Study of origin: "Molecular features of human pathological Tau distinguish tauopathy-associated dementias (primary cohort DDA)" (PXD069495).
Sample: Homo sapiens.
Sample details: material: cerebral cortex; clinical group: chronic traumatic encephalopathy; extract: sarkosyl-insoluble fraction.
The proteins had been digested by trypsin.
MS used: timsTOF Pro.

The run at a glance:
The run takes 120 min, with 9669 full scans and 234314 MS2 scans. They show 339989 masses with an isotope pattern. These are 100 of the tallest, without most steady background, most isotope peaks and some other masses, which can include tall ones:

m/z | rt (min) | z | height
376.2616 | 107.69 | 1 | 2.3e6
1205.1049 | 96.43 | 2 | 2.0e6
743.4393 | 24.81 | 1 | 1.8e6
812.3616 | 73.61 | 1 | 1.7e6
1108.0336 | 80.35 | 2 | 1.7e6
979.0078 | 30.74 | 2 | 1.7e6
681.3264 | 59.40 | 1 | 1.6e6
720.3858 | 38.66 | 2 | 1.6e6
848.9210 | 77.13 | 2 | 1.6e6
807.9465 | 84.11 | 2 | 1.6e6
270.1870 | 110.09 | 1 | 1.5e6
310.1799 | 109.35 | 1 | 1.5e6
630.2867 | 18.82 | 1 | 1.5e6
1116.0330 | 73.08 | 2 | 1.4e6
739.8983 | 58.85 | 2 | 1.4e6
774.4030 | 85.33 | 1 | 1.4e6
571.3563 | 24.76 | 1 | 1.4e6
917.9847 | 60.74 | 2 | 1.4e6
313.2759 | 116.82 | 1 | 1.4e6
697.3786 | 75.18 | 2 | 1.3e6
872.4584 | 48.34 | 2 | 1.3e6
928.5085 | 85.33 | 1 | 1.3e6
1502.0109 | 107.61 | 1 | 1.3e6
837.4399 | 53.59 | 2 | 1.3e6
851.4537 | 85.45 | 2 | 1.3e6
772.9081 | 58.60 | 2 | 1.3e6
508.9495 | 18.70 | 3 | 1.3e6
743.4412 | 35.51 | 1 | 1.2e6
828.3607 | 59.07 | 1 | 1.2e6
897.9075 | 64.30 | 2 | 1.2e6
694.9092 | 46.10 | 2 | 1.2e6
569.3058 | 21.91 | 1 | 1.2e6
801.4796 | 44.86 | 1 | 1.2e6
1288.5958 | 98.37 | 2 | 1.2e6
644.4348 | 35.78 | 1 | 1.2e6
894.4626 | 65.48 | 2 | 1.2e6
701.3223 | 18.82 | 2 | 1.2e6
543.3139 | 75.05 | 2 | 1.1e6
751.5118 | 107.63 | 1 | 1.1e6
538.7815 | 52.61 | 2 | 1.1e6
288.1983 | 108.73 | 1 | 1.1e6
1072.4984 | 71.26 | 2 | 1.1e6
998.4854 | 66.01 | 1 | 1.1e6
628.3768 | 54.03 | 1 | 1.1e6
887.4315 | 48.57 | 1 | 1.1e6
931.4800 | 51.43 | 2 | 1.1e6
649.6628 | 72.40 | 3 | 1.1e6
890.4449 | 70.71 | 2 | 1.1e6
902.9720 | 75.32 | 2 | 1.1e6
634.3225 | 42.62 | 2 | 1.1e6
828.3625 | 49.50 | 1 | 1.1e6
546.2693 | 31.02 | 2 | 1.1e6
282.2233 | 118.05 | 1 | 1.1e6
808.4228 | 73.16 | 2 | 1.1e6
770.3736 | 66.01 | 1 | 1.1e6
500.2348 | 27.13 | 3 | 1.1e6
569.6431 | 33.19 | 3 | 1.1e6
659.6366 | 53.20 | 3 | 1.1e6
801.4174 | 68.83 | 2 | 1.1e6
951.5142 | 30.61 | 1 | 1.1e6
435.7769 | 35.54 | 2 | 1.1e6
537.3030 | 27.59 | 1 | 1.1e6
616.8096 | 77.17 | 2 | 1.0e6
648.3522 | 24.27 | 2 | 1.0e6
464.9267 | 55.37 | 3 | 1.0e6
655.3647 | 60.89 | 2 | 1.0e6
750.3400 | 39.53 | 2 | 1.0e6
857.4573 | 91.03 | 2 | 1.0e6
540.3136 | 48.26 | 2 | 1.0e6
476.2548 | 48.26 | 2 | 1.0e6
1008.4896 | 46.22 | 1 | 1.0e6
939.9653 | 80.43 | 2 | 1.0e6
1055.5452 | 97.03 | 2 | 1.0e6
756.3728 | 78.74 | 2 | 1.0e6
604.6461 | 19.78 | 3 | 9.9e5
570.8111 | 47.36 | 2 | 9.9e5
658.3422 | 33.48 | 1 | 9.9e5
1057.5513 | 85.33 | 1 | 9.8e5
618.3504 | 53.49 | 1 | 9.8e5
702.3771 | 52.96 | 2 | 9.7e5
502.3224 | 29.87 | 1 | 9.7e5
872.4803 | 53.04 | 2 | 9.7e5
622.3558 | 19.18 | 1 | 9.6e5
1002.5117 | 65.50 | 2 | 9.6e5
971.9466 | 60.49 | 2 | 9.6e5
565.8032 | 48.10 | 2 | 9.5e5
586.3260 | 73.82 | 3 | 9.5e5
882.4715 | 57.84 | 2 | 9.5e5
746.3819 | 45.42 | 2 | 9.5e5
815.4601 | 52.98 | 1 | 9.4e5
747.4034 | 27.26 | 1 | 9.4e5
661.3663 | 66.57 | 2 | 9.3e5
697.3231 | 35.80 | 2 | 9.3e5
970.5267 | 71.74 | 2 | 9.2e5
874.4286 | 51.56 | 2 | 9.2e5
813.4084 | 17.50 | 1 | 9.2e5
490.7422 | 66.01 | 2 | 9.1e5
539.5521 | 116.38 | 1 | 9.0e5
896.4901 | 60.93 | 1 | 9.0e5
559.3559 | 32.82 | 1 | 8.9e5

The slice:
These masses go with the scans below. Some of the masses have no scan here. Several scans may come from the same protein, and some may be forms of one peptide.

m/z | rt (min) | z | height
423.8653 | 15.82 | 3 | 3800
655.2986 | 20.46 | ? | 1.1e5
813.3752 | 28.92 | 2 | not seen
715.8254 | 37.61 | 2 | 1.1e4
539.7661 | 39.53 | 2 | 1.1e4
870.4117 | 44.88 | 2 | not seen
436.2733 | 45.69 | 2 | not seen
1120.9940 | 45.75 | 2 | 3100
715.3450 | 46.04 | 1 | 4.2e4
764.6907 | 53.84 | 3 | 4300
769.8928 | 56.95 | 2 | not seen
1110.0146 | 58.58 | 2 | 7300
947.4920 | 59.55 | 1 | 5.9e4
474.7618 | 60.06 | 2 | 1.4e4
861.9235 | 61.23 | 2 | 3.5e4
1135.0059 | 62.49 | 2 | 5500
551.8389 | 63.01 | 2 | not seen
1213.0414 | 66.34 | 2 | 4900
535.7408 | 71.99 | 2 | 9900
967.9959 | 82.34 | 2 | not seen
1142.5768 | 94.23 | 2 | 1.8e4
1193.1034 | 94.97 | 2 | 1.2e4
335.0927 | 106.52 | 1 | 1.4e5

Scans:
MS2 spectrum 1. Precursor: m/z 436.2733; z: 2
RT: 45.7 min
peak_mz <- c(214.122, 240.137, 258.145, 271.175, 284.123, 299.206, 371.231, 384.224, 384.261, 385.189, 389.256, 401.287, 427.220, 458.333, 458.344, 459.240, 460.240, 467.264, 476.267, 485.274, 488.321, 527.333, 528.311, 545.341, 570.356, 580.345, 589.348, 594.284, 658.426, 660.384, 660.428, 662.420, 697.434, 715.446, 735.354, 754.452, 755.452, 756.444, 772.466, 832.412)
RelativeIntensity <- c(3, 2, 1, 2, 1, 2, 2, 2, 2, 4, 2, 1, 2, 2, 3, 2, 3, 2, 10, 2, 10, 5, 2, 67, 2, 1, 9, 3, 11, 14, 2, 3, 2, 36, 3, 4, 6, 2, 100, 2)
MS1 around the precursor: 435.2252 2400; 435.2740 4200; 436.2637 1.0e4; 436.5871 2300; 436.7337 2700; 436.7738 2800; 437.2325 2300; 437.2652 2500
Sequence: VGGLGSIIR
ID confidence: very strong
What each peak is: y3 at 401.287, y4 at 488.321, y5 at 545.341, y6 at 658.426, y7 at 715.446, y8 at 772.466, b3 at 214.122, b5 at 384.224, y2-17 at 271.175, y3-17 at 384.261, y5-18 at 527.333, y5-17 at 528.311, y8-18 at 754.452, internal LGS-18 at 240.137, internal LGS at 258.145, internal LGSI at 371.231

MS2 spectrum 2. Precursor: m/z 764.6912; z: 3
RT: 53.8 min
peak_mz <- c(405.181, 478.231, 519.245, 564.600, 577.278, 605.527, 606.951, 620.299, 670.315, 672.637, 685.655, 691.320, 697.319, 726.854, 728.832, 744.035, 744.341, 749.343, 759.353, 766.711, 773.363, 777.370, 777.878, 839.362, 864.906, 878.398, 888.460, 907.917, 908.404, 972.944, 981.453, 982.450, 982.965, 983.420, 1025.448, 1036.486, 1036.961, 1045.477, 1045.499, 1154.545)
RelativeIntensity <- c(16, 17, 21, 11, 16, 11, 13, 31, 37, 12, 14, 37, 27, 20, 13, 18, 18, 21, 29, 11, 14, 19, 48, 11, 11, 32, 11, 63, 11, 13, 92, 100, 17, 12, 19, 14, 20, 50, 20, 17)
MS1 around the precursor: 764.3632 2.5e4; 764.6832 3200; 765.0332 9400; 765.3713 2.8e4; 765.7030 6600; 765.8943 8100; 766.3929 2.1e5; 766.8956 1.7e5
Sequence: TTQFSC(+71.04)TLGEKFEETTADGR
ID confidence: very strong
What each peak is: y5 at 519.245, y6 at 620.299, y7 at 749.343, y8 at 878.398, y9 at 1025.448, y10^2 at 577.278, y12^2 at 670.315, y13^2 at 726.854, y14^2 at 777.370, y16^2 at 907.917, y17^2 at 981.453, y18^2 at 1045.477, y18^3 at 697.319, b4 at 478.231, y17-17^2 at 972.944, y18-18^2 at 1036.486, y18-17^2 at 1036.961

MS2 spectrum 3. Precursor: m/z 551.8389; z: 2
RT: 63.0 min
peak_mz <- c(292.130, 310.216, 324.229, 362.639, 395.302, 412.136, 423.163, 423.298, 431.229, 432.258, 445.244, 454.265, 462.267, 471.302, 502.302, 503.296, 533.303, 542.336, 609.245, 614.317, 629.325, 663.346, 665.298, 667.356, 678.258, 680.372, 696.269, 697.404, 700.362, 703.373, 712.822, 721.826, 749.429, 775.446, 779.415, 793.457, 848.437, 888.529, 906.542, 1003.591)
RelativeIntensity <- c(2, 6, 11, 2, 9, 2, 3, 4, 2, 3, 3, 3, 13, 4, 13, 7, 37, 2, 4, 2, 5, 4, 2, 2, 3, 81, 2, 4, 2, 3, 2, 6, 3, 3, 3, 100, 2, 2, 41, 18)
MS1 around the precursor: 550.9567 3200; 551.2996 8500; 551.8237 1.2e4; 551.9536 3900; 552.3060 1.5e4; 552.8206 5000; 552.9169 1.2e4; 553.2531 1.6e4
Sequence: VPILFASTVR
ID confidence: very strong
What each peak is: y4 at 462.267, y5 at 533.303, y6 at 680.372, y7 at 793.457, y8 at 906.542, y9 at 1003.591, y9^2 at 502.302, b3 at 310.216, b4 at 423.298, y4-17 at 445.244, y6-17 at 663.346, y7-18 at 775.446, y8-18 at 888.529, a4 at 395.302, internal PIL at 324.229, internal PILFA at 542.336

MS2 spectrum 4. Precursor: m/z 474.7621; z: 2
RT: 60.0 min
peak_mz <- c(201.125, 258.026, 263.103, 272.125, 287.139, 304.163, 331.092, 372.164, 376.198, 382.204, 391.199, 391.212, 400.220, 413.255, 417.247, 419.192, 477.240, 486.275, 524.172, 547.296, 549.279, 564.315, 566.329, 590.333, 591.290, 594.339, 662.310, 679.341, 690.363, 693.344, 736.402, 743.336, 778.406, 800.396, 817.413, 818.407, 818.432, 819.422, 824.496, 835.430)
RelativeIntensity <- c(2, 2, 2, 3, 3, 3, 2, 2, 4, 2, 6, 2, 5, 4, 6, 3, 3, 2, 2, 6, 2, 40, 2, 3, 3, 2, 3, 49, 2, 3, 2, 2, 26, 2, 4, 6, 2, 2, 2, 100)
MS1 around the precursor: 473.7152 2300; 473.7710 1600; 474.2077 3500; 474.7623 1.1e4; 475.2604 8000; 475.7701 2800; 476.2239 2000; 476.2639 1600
Sequence: IGVDFLER
ID confidence: very strong
What each peak is: y2 at 304.163, y3 at 417.247, y4 at 564.315, y5 at 679.341, y6 at 778.406, y7 at 835.430, y2-17 at 287.139, y3-17 at 400.220, y4-17 at 547.296, y5-17 at 662.310, y7-18 at 817.413, y7-17 at 818.407, internal DF at 263.103, internal GVD at 272.125, internal GVDF at 419.192

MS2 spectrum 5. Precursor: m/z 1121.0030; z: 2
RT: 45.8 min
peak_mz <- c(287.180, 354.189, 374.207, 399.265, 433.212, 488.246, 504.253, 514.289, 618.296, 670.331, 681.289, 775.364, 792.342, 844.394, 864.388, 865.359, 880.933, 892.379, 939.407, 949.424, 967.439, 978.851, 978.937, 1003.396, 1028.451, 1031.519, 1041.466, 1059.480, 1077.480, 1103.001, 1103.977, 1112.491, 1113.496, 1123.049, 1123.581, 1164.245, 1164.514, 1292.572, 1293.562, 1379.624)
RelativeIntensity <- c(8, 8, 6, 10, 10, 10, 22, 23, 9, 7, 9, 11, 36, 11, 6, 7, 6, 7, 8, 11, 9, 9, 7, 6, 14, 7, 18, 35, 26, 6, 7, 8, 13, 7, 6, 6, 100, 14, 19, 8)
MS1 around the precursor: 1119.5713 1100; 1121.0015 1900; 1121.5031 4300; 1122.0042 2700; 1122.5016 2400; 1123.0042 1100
Sequence: SVVIDC(+71.04)SSSQPQFC(+71.04)NAGSNR
ID confidence: very strong
What each peak is: y4 at 433.212, y5 at 504.253, y6 at 618.296, y7 at 792.342, y8 at 939.407, y10 at 1164.514, y11 at 1292.572, y12 at 1379.624, b4 at 399.265, b5 at 514.289, b7 at 775.364, b9 at 949.424, b10 at 1077.480, b6-18 at 670.331, b8-18 at 844.394, b10-18 at 1059.480, precursor-17^2 at 1112.491

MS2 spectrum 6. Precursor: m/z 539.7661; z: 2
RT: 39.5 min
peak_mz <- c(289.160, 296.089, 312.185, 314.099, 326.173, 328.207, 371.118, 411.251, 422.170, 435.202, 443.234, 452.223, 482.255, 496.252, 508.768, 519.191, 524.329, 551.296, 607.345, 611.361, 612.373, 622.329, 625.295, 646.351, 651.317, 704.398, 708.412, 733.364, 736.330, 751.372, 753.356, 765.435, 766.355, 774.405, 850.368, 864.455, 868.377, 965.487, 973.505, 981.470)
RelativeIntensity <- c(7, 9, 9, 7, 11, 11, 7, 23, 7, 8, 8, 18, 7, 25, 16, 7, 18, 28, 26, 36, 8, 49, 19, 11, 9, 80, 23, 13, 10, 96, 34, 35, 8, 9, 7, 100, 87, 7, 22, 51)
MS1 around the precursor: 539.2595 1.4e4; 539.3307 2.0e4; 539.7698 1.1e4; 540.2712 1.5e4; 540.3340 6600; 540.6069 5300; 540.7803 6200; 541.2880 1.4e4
Sequence: PLDQEAYSR
ID confidence: very strong
What each peak is: y4 at 496.252, y5 at 625.295, y6 at 753.356, y7 at 868.377, y8 at 981.470, b3 at 326.173, y6-17 at 736.330, y7-18 at 850.368

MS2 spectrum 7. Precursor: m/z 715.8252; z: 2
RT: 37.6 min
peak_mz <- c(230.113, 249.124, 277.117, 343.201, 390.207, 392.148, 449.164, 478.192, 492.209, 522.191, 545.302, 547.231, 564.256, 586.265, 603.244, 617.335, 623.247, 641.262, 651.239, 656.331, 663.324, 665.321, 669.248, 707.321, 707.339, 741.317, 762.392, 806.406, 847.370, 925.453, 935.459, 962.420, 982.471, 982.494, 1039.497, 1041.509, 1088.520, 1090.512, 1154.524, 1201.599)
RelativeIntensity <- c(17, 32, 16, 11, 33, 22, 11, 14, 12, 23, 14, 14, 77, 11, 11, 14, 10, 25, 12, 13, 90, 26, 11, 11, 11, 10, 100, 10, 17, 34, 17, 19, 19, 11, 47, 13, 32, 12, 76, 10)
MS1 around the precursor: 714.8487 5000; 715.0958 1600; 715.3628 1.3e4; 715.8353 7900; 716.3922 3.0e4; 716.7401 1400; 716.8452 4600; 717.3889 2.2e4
Sequence: FEDGGYVVC(+71.04)NTR
ID confidence: very strong
What each peak is: y3 at 390.207, y4 at 564.256, y5 at 663.324, y6 at 762.392, y7 at 925.453, y8 at 982.471, y9 at 1039.497, y10 at 1154.524, b2 at 277.117, b3 at 392.148, b4 at 449.164, b6 at 669.248, y4-17 at 547.231, b6-18 at 651.239, a2 at 249.124

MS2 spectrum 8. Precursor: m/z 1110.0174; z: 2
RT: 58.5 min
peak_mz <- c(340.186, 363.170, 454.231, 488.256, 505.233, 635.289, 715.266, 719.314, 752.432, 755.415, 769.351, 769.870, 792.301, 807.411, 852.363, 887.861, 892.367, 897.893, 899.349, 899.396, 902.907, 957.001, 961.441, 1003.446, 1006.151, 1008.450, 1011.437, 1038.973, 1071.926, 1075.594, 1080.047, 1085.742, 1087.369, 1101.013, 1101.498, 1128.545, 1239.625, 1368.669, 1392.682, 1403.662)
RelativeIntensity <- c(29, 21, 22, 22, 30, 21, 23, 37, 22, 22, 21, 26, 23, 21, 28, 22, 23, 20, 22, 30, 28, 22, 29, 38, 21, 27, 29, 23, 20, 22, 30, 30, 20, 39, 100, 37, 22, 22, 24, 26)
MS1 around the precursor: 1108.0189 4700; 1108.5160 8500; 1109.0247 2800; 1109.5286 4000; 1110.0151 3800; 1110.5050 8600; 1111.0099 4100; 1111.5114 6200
Sequence: TVC(+71.04)NFTDGALVQHQEWDGK
ID confidence: weak
What each peak is: y4 at 505.233, y7 at 899.396, y10 at 1239.625, b7 at 852.363, b17^2 at 1008.450, b6-18 at 719.314, b8-17 at 892.367, precursor-18^2 at 1101.013, precursor-17^2 at 1101.498

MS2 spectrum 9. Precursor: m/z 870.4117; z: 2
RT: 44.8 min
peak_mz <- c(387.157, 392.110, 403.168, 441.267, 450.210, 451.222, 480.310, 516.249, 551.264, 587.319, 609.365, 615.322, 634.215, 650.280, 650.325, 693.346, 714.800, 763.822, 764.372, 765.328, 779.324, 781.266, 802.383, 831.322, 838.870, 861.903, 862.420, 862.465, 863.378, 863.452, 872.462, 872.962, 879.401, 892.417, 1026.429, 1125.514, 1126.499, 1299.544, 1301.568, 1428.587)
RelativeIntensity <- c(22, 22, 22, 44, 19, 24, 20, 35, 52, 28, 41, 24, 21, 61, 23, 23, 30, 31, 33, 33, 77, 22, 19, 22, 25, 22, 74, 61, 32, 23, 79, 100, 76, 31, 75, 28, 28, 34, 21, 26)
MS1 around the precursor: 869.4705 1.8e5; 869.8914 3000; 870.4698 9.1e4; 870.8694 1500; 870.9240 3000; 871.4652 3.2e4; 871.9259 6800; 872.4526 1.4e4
Sequence: LVVEC(+71.04)VM(+15.99)N(+0.98)NVTC(+71.04)TR
ID confidence: strong
What each peak is: y3 at 450.210, y4 at 551.264, y5 at 650.325, y6 at 764.372, y7 at 879.401, y8 at 1026.429, y9 at 1125.514, y10 at 1299.544, y10^2 at 650.280, y11 at 1428.587, y11^2 at 714.800, b4 at 441.267, b5 at 615.322, a5 at 587.319, precursor-17^2 at 861.903

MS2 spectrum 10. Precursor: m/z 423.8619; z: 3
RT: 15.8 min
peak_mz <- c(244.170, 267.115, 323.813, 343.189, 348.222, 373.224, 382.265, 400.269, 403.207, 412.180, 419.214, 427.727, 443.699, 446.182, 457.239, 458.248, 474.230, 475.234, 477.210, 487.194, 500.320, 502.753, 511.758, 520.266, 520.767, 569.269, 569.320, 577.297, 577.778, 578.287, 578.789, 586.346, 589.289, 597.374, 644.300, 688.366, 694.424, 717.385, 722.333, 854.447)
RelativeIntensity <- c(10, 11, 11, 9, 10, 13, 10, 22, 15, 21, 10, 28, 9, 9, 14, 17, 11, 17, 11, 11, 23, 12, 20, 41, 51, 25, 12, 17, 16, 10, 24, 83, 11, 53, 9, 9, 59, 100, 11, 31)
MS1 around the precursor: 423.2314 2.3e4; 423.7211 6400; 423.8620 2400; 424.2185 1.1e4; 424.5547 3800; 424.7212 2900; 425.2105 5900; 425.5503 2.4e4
Sequence: DDGQHMWRPK
ID confidence: very strong
What each peak is: y2 at 244.170, y3 at 400.269, y4 at 586.346, y5 at 717.385, y6 at 854.447, y6^2 at 427.727, y8^2 at 520.266, y9^2 at 577.778, y4-17 at 569.320, y6-17^2 at 419.214, y8-17^2 at 511.758, y9-17^2 at 569.269, internal WR at 343.189, internal MWR at 474.230, y8^2+i at 520.767

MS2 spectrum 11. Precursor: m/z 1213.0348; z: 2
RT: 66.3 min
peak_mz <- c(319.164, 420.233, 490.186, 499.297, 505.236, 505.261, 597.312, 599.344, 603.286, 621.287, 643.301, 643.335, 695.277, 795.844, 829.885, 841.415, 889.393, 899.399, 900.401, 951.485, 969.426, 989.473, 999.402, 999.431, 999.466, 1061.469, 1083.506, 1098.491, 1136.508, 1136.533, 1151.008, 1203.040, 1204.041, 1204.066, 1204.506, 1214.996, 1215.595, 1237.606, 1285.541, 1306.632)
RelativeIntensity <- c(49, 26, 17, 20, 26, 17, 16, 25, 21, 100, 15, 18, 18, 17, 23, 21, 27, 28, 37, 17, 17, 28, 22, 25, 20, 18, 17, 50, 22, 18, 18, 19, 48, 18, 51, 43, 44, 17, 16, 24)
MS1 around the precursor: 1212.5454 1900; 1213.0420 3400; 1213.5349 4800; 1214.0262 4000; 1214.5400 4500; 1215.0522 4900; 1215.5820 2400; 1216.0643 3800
Sequence: none found

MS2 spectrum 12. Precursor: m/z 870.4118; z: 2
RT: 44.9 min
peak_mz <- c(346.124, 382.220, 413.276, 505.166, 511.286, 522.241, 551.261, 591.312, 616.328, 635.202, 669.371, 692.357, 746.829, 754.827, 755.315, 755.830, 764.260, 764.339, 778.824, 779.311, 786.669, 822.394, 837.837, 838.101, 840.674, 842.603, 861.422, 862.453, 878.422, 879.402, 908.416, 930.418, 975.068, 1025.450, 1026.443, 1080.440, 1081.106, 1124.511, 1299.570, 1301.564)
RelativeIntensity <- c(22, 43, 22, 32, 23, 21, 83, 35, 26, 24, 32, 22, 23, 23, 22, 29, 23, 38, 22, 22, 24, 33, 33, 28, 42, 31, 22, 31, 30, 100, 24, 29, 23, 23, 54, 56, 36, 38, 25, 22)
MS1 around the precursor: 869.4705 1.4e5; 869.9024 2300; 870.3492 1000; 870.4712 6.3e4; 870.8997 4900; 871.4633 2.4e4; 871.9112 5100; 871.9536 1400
Sequence: LVVEC(+71.04)VM(+15.99)NN(+0.98)VTC(+71.04)TR
ID confidence: very weak
Alternative assignments: LVVEC(+71.04)VM(+15.99)N(+0.98)NVTC(+71.04)TR (very weak)
The peaks do not settle the modification site.
What each peak is for the first candidate: y4 at 551.261, y7 at 879.402, y8 at 1026.443, y10 at 1299.570, y12^2 at 764.339, b7 at 861.422, y12-18^2 at 755.315, y12-17^2 at 755.830

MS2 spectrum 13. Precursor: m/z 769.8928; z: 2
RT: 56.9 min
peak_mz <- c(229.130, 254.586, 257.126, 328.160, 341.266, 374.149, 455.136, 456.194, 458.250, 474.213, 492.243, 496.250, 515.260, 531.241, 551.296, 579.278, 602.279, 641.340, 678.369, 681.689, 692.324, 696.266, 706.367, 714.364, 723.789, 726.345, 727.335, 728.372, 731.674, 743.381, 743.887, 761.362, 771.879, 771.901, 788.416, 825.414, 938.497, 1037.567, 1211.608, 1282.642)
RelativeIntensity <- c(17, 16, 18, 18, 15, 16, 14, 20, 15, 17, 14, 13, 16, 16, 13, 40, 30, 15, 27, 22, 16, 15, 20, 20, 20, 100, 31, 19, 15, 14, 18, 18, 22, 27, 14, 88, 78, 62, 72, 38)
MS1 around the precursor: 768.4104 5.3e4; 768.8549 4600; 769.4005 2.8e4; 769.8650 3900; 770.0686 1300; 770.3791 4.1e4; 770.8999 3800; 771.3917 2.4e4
Sequence: GAQAC(+71.04)VLVFSTTDR
ID confidence: very strong
What each peak is: y4 at 492.243, y5 at 579.278, y6 at 726.345, y7 at 825.414, y8 at 938.497, y9 at 1037.567, y10 at 1211.608, y11 at 1282.642, b3 at 257.126, b4 at 328.160, b7 at 714.364, a3 at 229.130, internal QAC(+71.04) at 374.149

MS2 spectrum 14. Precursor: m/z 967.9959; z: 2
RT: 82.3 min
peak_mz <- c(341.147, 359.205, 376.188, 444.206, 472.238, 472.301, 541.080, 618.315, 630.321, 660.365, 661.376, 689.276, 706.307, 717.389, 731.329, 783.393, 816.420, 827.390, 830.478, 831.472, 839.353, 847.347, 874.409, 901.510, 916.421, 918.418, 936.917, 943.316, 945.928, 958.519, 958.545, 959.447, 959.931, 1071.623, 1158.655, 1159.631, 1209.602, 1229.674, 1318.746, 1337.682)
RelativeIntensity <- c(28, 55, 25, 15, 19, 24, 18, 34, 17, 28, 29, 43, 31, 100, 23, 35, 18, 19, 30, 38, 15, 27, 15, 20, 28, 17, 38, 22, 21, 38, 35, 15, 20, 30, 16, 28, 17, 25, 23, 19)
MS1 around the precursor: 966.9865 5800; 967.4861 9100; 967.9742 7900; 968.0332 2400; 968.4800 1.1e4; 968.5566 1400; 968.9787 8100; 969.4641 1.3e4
Sequence: DFLSNEASLGAIGTSLPSR
ID confidence: very strong
What each peak is: y3 at 359.205, y6 at 660.365, y7 at 717.389, y8 at 830.478, y9 at 901.510, y10 at 958.519, y11 at 1071.623, y12 at 1158.655, y13 at 1229.674, b3 at 376.188, b6 at 706.307, b6-17 at 689.276, b8-17 at 847.347, b9-18 at 959.447

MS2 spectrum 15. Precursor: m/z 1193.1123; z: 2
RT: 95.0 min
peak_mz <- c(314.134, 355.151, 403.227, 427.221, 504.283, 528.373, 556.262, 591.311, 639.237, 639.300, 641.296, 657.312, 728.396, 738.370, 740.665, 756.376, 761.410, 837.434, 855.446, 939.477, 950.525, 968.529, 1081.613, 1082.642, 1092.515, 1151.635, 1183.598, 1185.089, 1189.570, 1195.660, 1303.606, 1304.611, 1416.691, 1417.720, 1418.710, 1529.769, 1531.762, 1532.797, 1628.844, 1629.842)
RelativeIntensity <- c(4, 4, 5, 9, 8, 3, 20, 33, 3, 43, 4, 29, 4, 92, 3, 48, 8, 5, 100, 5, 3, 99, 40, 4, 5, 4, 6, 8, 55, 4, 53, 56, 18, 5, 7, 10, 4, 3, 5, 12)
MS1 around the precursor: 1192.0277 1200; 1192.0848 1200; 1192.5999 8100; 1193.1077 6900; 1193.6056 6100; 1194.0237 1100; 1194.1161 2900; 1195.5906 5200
Sequence: not identified

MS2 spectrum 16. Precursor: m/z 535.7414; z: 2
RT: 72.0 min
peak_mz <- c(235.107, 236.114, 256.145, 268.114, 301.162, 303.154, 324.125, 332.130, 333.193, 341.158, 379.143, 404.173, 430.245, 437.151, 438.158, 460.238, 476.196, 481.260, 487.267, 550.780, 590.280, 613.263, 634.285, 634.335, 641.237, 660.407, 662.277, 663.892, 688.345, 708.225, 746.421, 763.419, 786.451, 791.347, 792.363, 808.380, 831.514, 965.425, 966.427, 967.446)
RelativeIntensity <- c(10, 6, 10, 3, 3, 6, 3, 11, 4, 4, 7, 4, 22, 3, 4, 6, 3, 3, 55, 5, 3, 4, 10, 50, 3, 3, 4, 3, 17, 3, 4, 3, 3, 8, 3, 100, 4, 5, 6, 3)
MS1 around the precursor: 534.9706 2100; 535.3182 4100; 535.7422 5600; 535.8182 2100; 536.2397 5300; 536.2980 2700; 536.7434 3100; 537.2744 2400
Sequence: DFC(+71.04)FGPWK
ID confidence: very strong
What each peak is: y2 at 333.193, y3 at 430.245, y4 at 487.267, y5 at 634.335, y6 at 808.380, b3 at 437.151, b5 at 641.237, y6-17 at 791.347, a2 at 235.107, internal GPW at 341.158, internal C(+71.04)FG at 379.143, internal C(+71.04)FGP at 476.196

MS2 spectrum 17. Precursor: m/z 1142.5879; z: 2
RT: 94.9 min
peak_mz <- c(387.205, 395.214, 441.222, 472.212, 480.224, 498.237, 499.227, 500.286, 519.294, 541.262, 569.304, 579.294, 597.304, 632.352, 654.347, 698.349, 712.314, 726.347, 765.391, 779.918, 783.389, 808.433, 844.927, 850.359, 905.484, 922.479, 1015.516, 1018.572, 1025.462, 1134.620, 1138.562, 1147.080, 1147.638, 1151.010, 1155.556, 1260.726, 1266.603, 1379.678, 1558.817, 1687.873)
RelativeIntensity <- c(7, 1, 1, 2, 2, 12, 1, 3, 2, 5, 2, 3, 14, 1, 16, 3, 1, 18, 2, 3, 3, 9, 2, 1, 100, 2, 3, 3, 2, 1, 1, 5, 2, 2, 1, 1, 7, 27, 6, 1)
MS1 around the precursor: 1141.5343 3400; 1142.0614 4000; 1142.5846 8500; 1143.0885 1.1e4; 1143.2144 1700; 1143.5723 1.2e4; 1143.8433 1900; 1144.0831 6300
Sequence: no peptide assigned

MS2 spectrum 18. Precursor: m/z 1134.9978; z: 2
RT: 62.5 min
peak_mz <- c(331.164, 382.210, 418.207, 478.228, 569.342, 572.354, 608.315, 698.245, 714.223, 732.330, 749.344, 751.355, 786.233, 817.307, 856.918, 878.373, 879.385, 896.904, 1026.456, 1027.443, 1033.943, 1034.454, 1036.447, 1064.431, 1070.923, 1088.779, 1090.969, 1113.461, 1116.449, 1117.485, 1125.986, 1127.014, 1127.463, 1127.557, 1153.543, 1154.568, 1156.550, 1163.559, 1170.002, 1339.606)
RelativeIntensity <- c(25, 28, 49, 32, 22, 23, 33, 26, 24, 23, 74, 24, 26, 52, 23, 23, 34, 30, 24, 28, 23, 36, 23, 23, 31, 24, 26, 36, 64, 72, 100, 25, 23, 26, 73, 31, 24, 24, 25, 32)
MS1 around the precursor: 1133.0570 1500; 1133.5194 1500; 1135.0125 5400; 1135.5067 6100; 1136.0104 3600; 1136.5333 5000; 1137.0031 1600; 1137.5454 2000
Sequence: TTQFSC(+47.98)TLGEKFEETTADGR
ID confidence: weak
What each peak is: y4 at 418.207, y7 at 749.344, y8 at 878.373, y10 at 1153.543, y12 at 1339.606, y18^2 at 1033.943, b3 at 331.164, b4 at 478.228, b7 at 817.307, b10 at 1116.449, y7-17 at 732.330, b6-18 at 698.245, precursor-18^2 at 1125.986, y18^2+i at 1034.454

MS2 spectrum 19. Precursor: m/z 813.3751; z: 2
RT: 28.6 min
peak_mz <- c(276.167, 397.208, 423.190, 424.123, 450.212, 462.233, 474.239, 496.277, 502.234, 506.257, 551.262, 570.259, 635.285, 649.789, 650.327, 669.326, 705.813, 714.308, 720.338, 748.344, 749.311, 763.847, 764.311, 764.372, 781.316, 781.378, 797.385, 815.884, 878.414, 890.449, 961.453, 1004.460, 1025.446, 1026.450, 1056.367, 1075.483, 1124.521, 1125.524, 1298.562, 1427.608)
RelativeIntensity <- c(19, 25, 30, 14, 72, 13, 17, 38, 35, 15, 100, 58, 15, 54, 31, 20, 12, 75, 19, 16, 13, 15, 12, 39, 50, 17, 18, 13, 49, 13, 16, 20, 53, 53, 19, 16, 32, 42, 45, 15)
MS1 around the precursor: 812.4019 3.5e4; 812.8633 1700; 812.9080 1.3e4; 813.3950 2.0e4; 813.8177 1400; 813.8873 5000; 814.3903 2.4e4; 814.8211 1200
Against scan 9, the neutral mass is about 114.07 Da lighter. Shared peaks include that scan's y3, y4, y5 and y6.
Sequence: VVEC(+71.04)VM(+15.99)NNVTC(+71.04)TR
ID confidence: very strong
What each peak is: y2 at 276.167, y3 at 450.212, y4 at 551.262, y5 at 650.327, y6 at 764.372, y7 at 878.414, y8 at 1025.446, y9 at 1124.521, y10 at 1298.562, y10^2 at 649.789, y11 at 1427.608, y11^2 at 714.308, y12^2 at 763.847, b4 at 502.234, b6 at 748.344, b9 at 1075.483, y8-64 at 961.453, a4 at 474.239, a6 at 720.338, precursor-64^2 at 781.378, y8+i at 1026.450, y9+i at 1125.524

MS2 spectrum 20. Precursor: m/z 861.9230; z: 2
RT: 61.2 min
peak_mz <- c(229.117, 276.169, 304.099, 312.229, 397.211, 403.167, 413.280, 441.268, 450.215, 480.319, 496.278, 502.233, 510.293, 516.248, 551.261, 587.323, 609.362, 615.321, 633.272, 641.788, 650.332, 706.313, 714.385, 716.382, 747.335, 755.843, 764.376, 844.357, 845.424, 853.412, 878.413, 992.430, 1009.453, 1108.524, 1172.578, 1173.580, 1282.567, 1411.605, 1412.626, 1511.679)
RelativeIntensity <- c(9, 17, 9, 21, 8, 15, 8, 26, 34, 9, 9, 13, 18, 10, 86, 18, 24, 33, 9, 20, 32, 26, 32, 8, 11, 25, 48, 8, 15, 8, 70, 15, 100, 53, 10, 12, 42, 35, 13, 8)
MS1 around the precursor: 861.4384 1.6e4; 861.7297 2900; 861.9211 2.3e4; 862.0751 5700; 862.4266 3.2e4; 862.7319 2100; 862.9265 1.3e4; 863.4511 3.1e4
Compared with scan 9, this peptide measures about 16.98 Da lighter. Recurring here: that scan's b4, b5, y3, y4, y5 and y6. Moved by the same mass, divided by the ion's charge: that scan's y8 to 1009.453, y9 to 1108.524, y10 to 1282.567, y10^2 to 641.788, y11 to 1411.605.
Sequence: LVVEC(+71.04)VMNNVTC(+71.04)TR
ID confidence: very strong
What each peak is: y2 at 276.169, y3 at 450.215, y4 at 551.261, y5 at 650.332, y6 at 764.376, y7 at 878.413, y8 at 1009.453, y9 at 1108.524, y10 at 1282.567, y10^2 at 641.788, y11 at 1411.605, y11^2 at 706.313, y12^2 at 755.843, b3 at 312.229, b4 at 441.268, b5 at 615.321, b6 at 714.385, b7 at 845.424, b10 at 1172.578, y6-17 at 747.335, y8-17 at 992.430, y10-17^2 at 633.272, a5 at 587.323, precursor-17^2 at 853.412, internal VE at 229.117, internal VEC(+71.04) at 403.167, internal VVEC(+71.04) at 502.233, b10+i at 1173.580

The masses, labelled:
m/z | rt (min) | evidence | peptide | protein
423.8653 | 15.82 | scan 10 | DDGQHMWRPK | DGKA
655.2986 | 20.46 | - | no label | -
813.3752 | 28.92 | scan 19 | VVEC(+71.04)VM(+15.99)NNVTC(+71.04)TR | FABP5
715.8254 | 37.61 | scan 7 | FEDGGYVVC(+71.04)NTR | LGALS9 (or a close relative)
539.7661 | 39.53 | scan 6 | PLDQEAYSR | SLC27A4
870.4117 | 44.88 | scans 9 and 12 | LVVEC(+71.04)VM(+15.99)N(+0.98)NVTC(+71.04)TR | FABP5
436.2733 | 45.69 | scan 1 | VGGLGSIIR | ARPC5L
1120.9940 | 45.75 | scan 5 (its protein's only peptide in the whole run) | SVVIDC(+71.04)SSSQPQFC(+71.04)NAGSNR | C17orf75 (rests on one peptide)
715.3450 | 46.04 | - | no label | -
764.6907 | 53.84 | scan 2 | TTQFSC(+71.04)TLGEKFEETTADGR | FABP5
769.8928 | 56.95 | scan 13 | GAQAC(+71.04)VLVFSTTDR | RAB23
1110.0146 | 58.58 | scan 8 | TVC(+71.04)NFTDGALVQHQEWDGK (only a guess) | FABP5 (or a close relative), if the peptide is right
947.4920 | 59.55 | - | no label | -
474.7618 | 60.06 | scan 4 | IGVDFLER | RAB23
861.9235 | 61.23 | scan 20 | LVVEC(+71.04)VMNNVTC(+71.04)TR | FABP5
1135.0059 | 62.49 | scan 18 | TTQFSC(+47.98)TLGEKFEETTADGR (only a guess) | FABP5, if the peptide is right
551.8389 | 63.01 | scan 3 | VPILFASTVR | SLC27A4
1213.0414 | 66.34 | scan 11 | no label | -
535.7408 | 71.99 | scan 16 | DFC(+71.04)FGPWK | TIPRL
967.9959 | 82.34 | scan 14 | DFLSNEASLGAIGTSLPSR | ANKIB1
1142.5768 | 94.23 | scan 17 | no label | -
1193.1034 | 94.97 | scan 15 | no label | -
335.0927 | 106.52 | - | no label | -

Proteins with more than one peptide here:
- Scans 2, 9, 19 and 20: 3 peptides of Fatty acid-binding protein 5 (FABP5, Q01469). These scans cover residues 62-81 and 116-129 of its 135 residues. Scans 8, 12 and 18 may belong here too.
- Scans 3 and 6: 2 peptides of Long-chain fatty acid transport protein 4 (SLC27A4, Q6P1M0). These scans cover residues 76-85 and 627-635 of its 643 residues.
- Scans 4 and 13: 2 peptides of Ras-related protein Rab-23 (RAB23, Q9ULC3). These scans cover residues 42-49 and 81-94 of its 237 residues.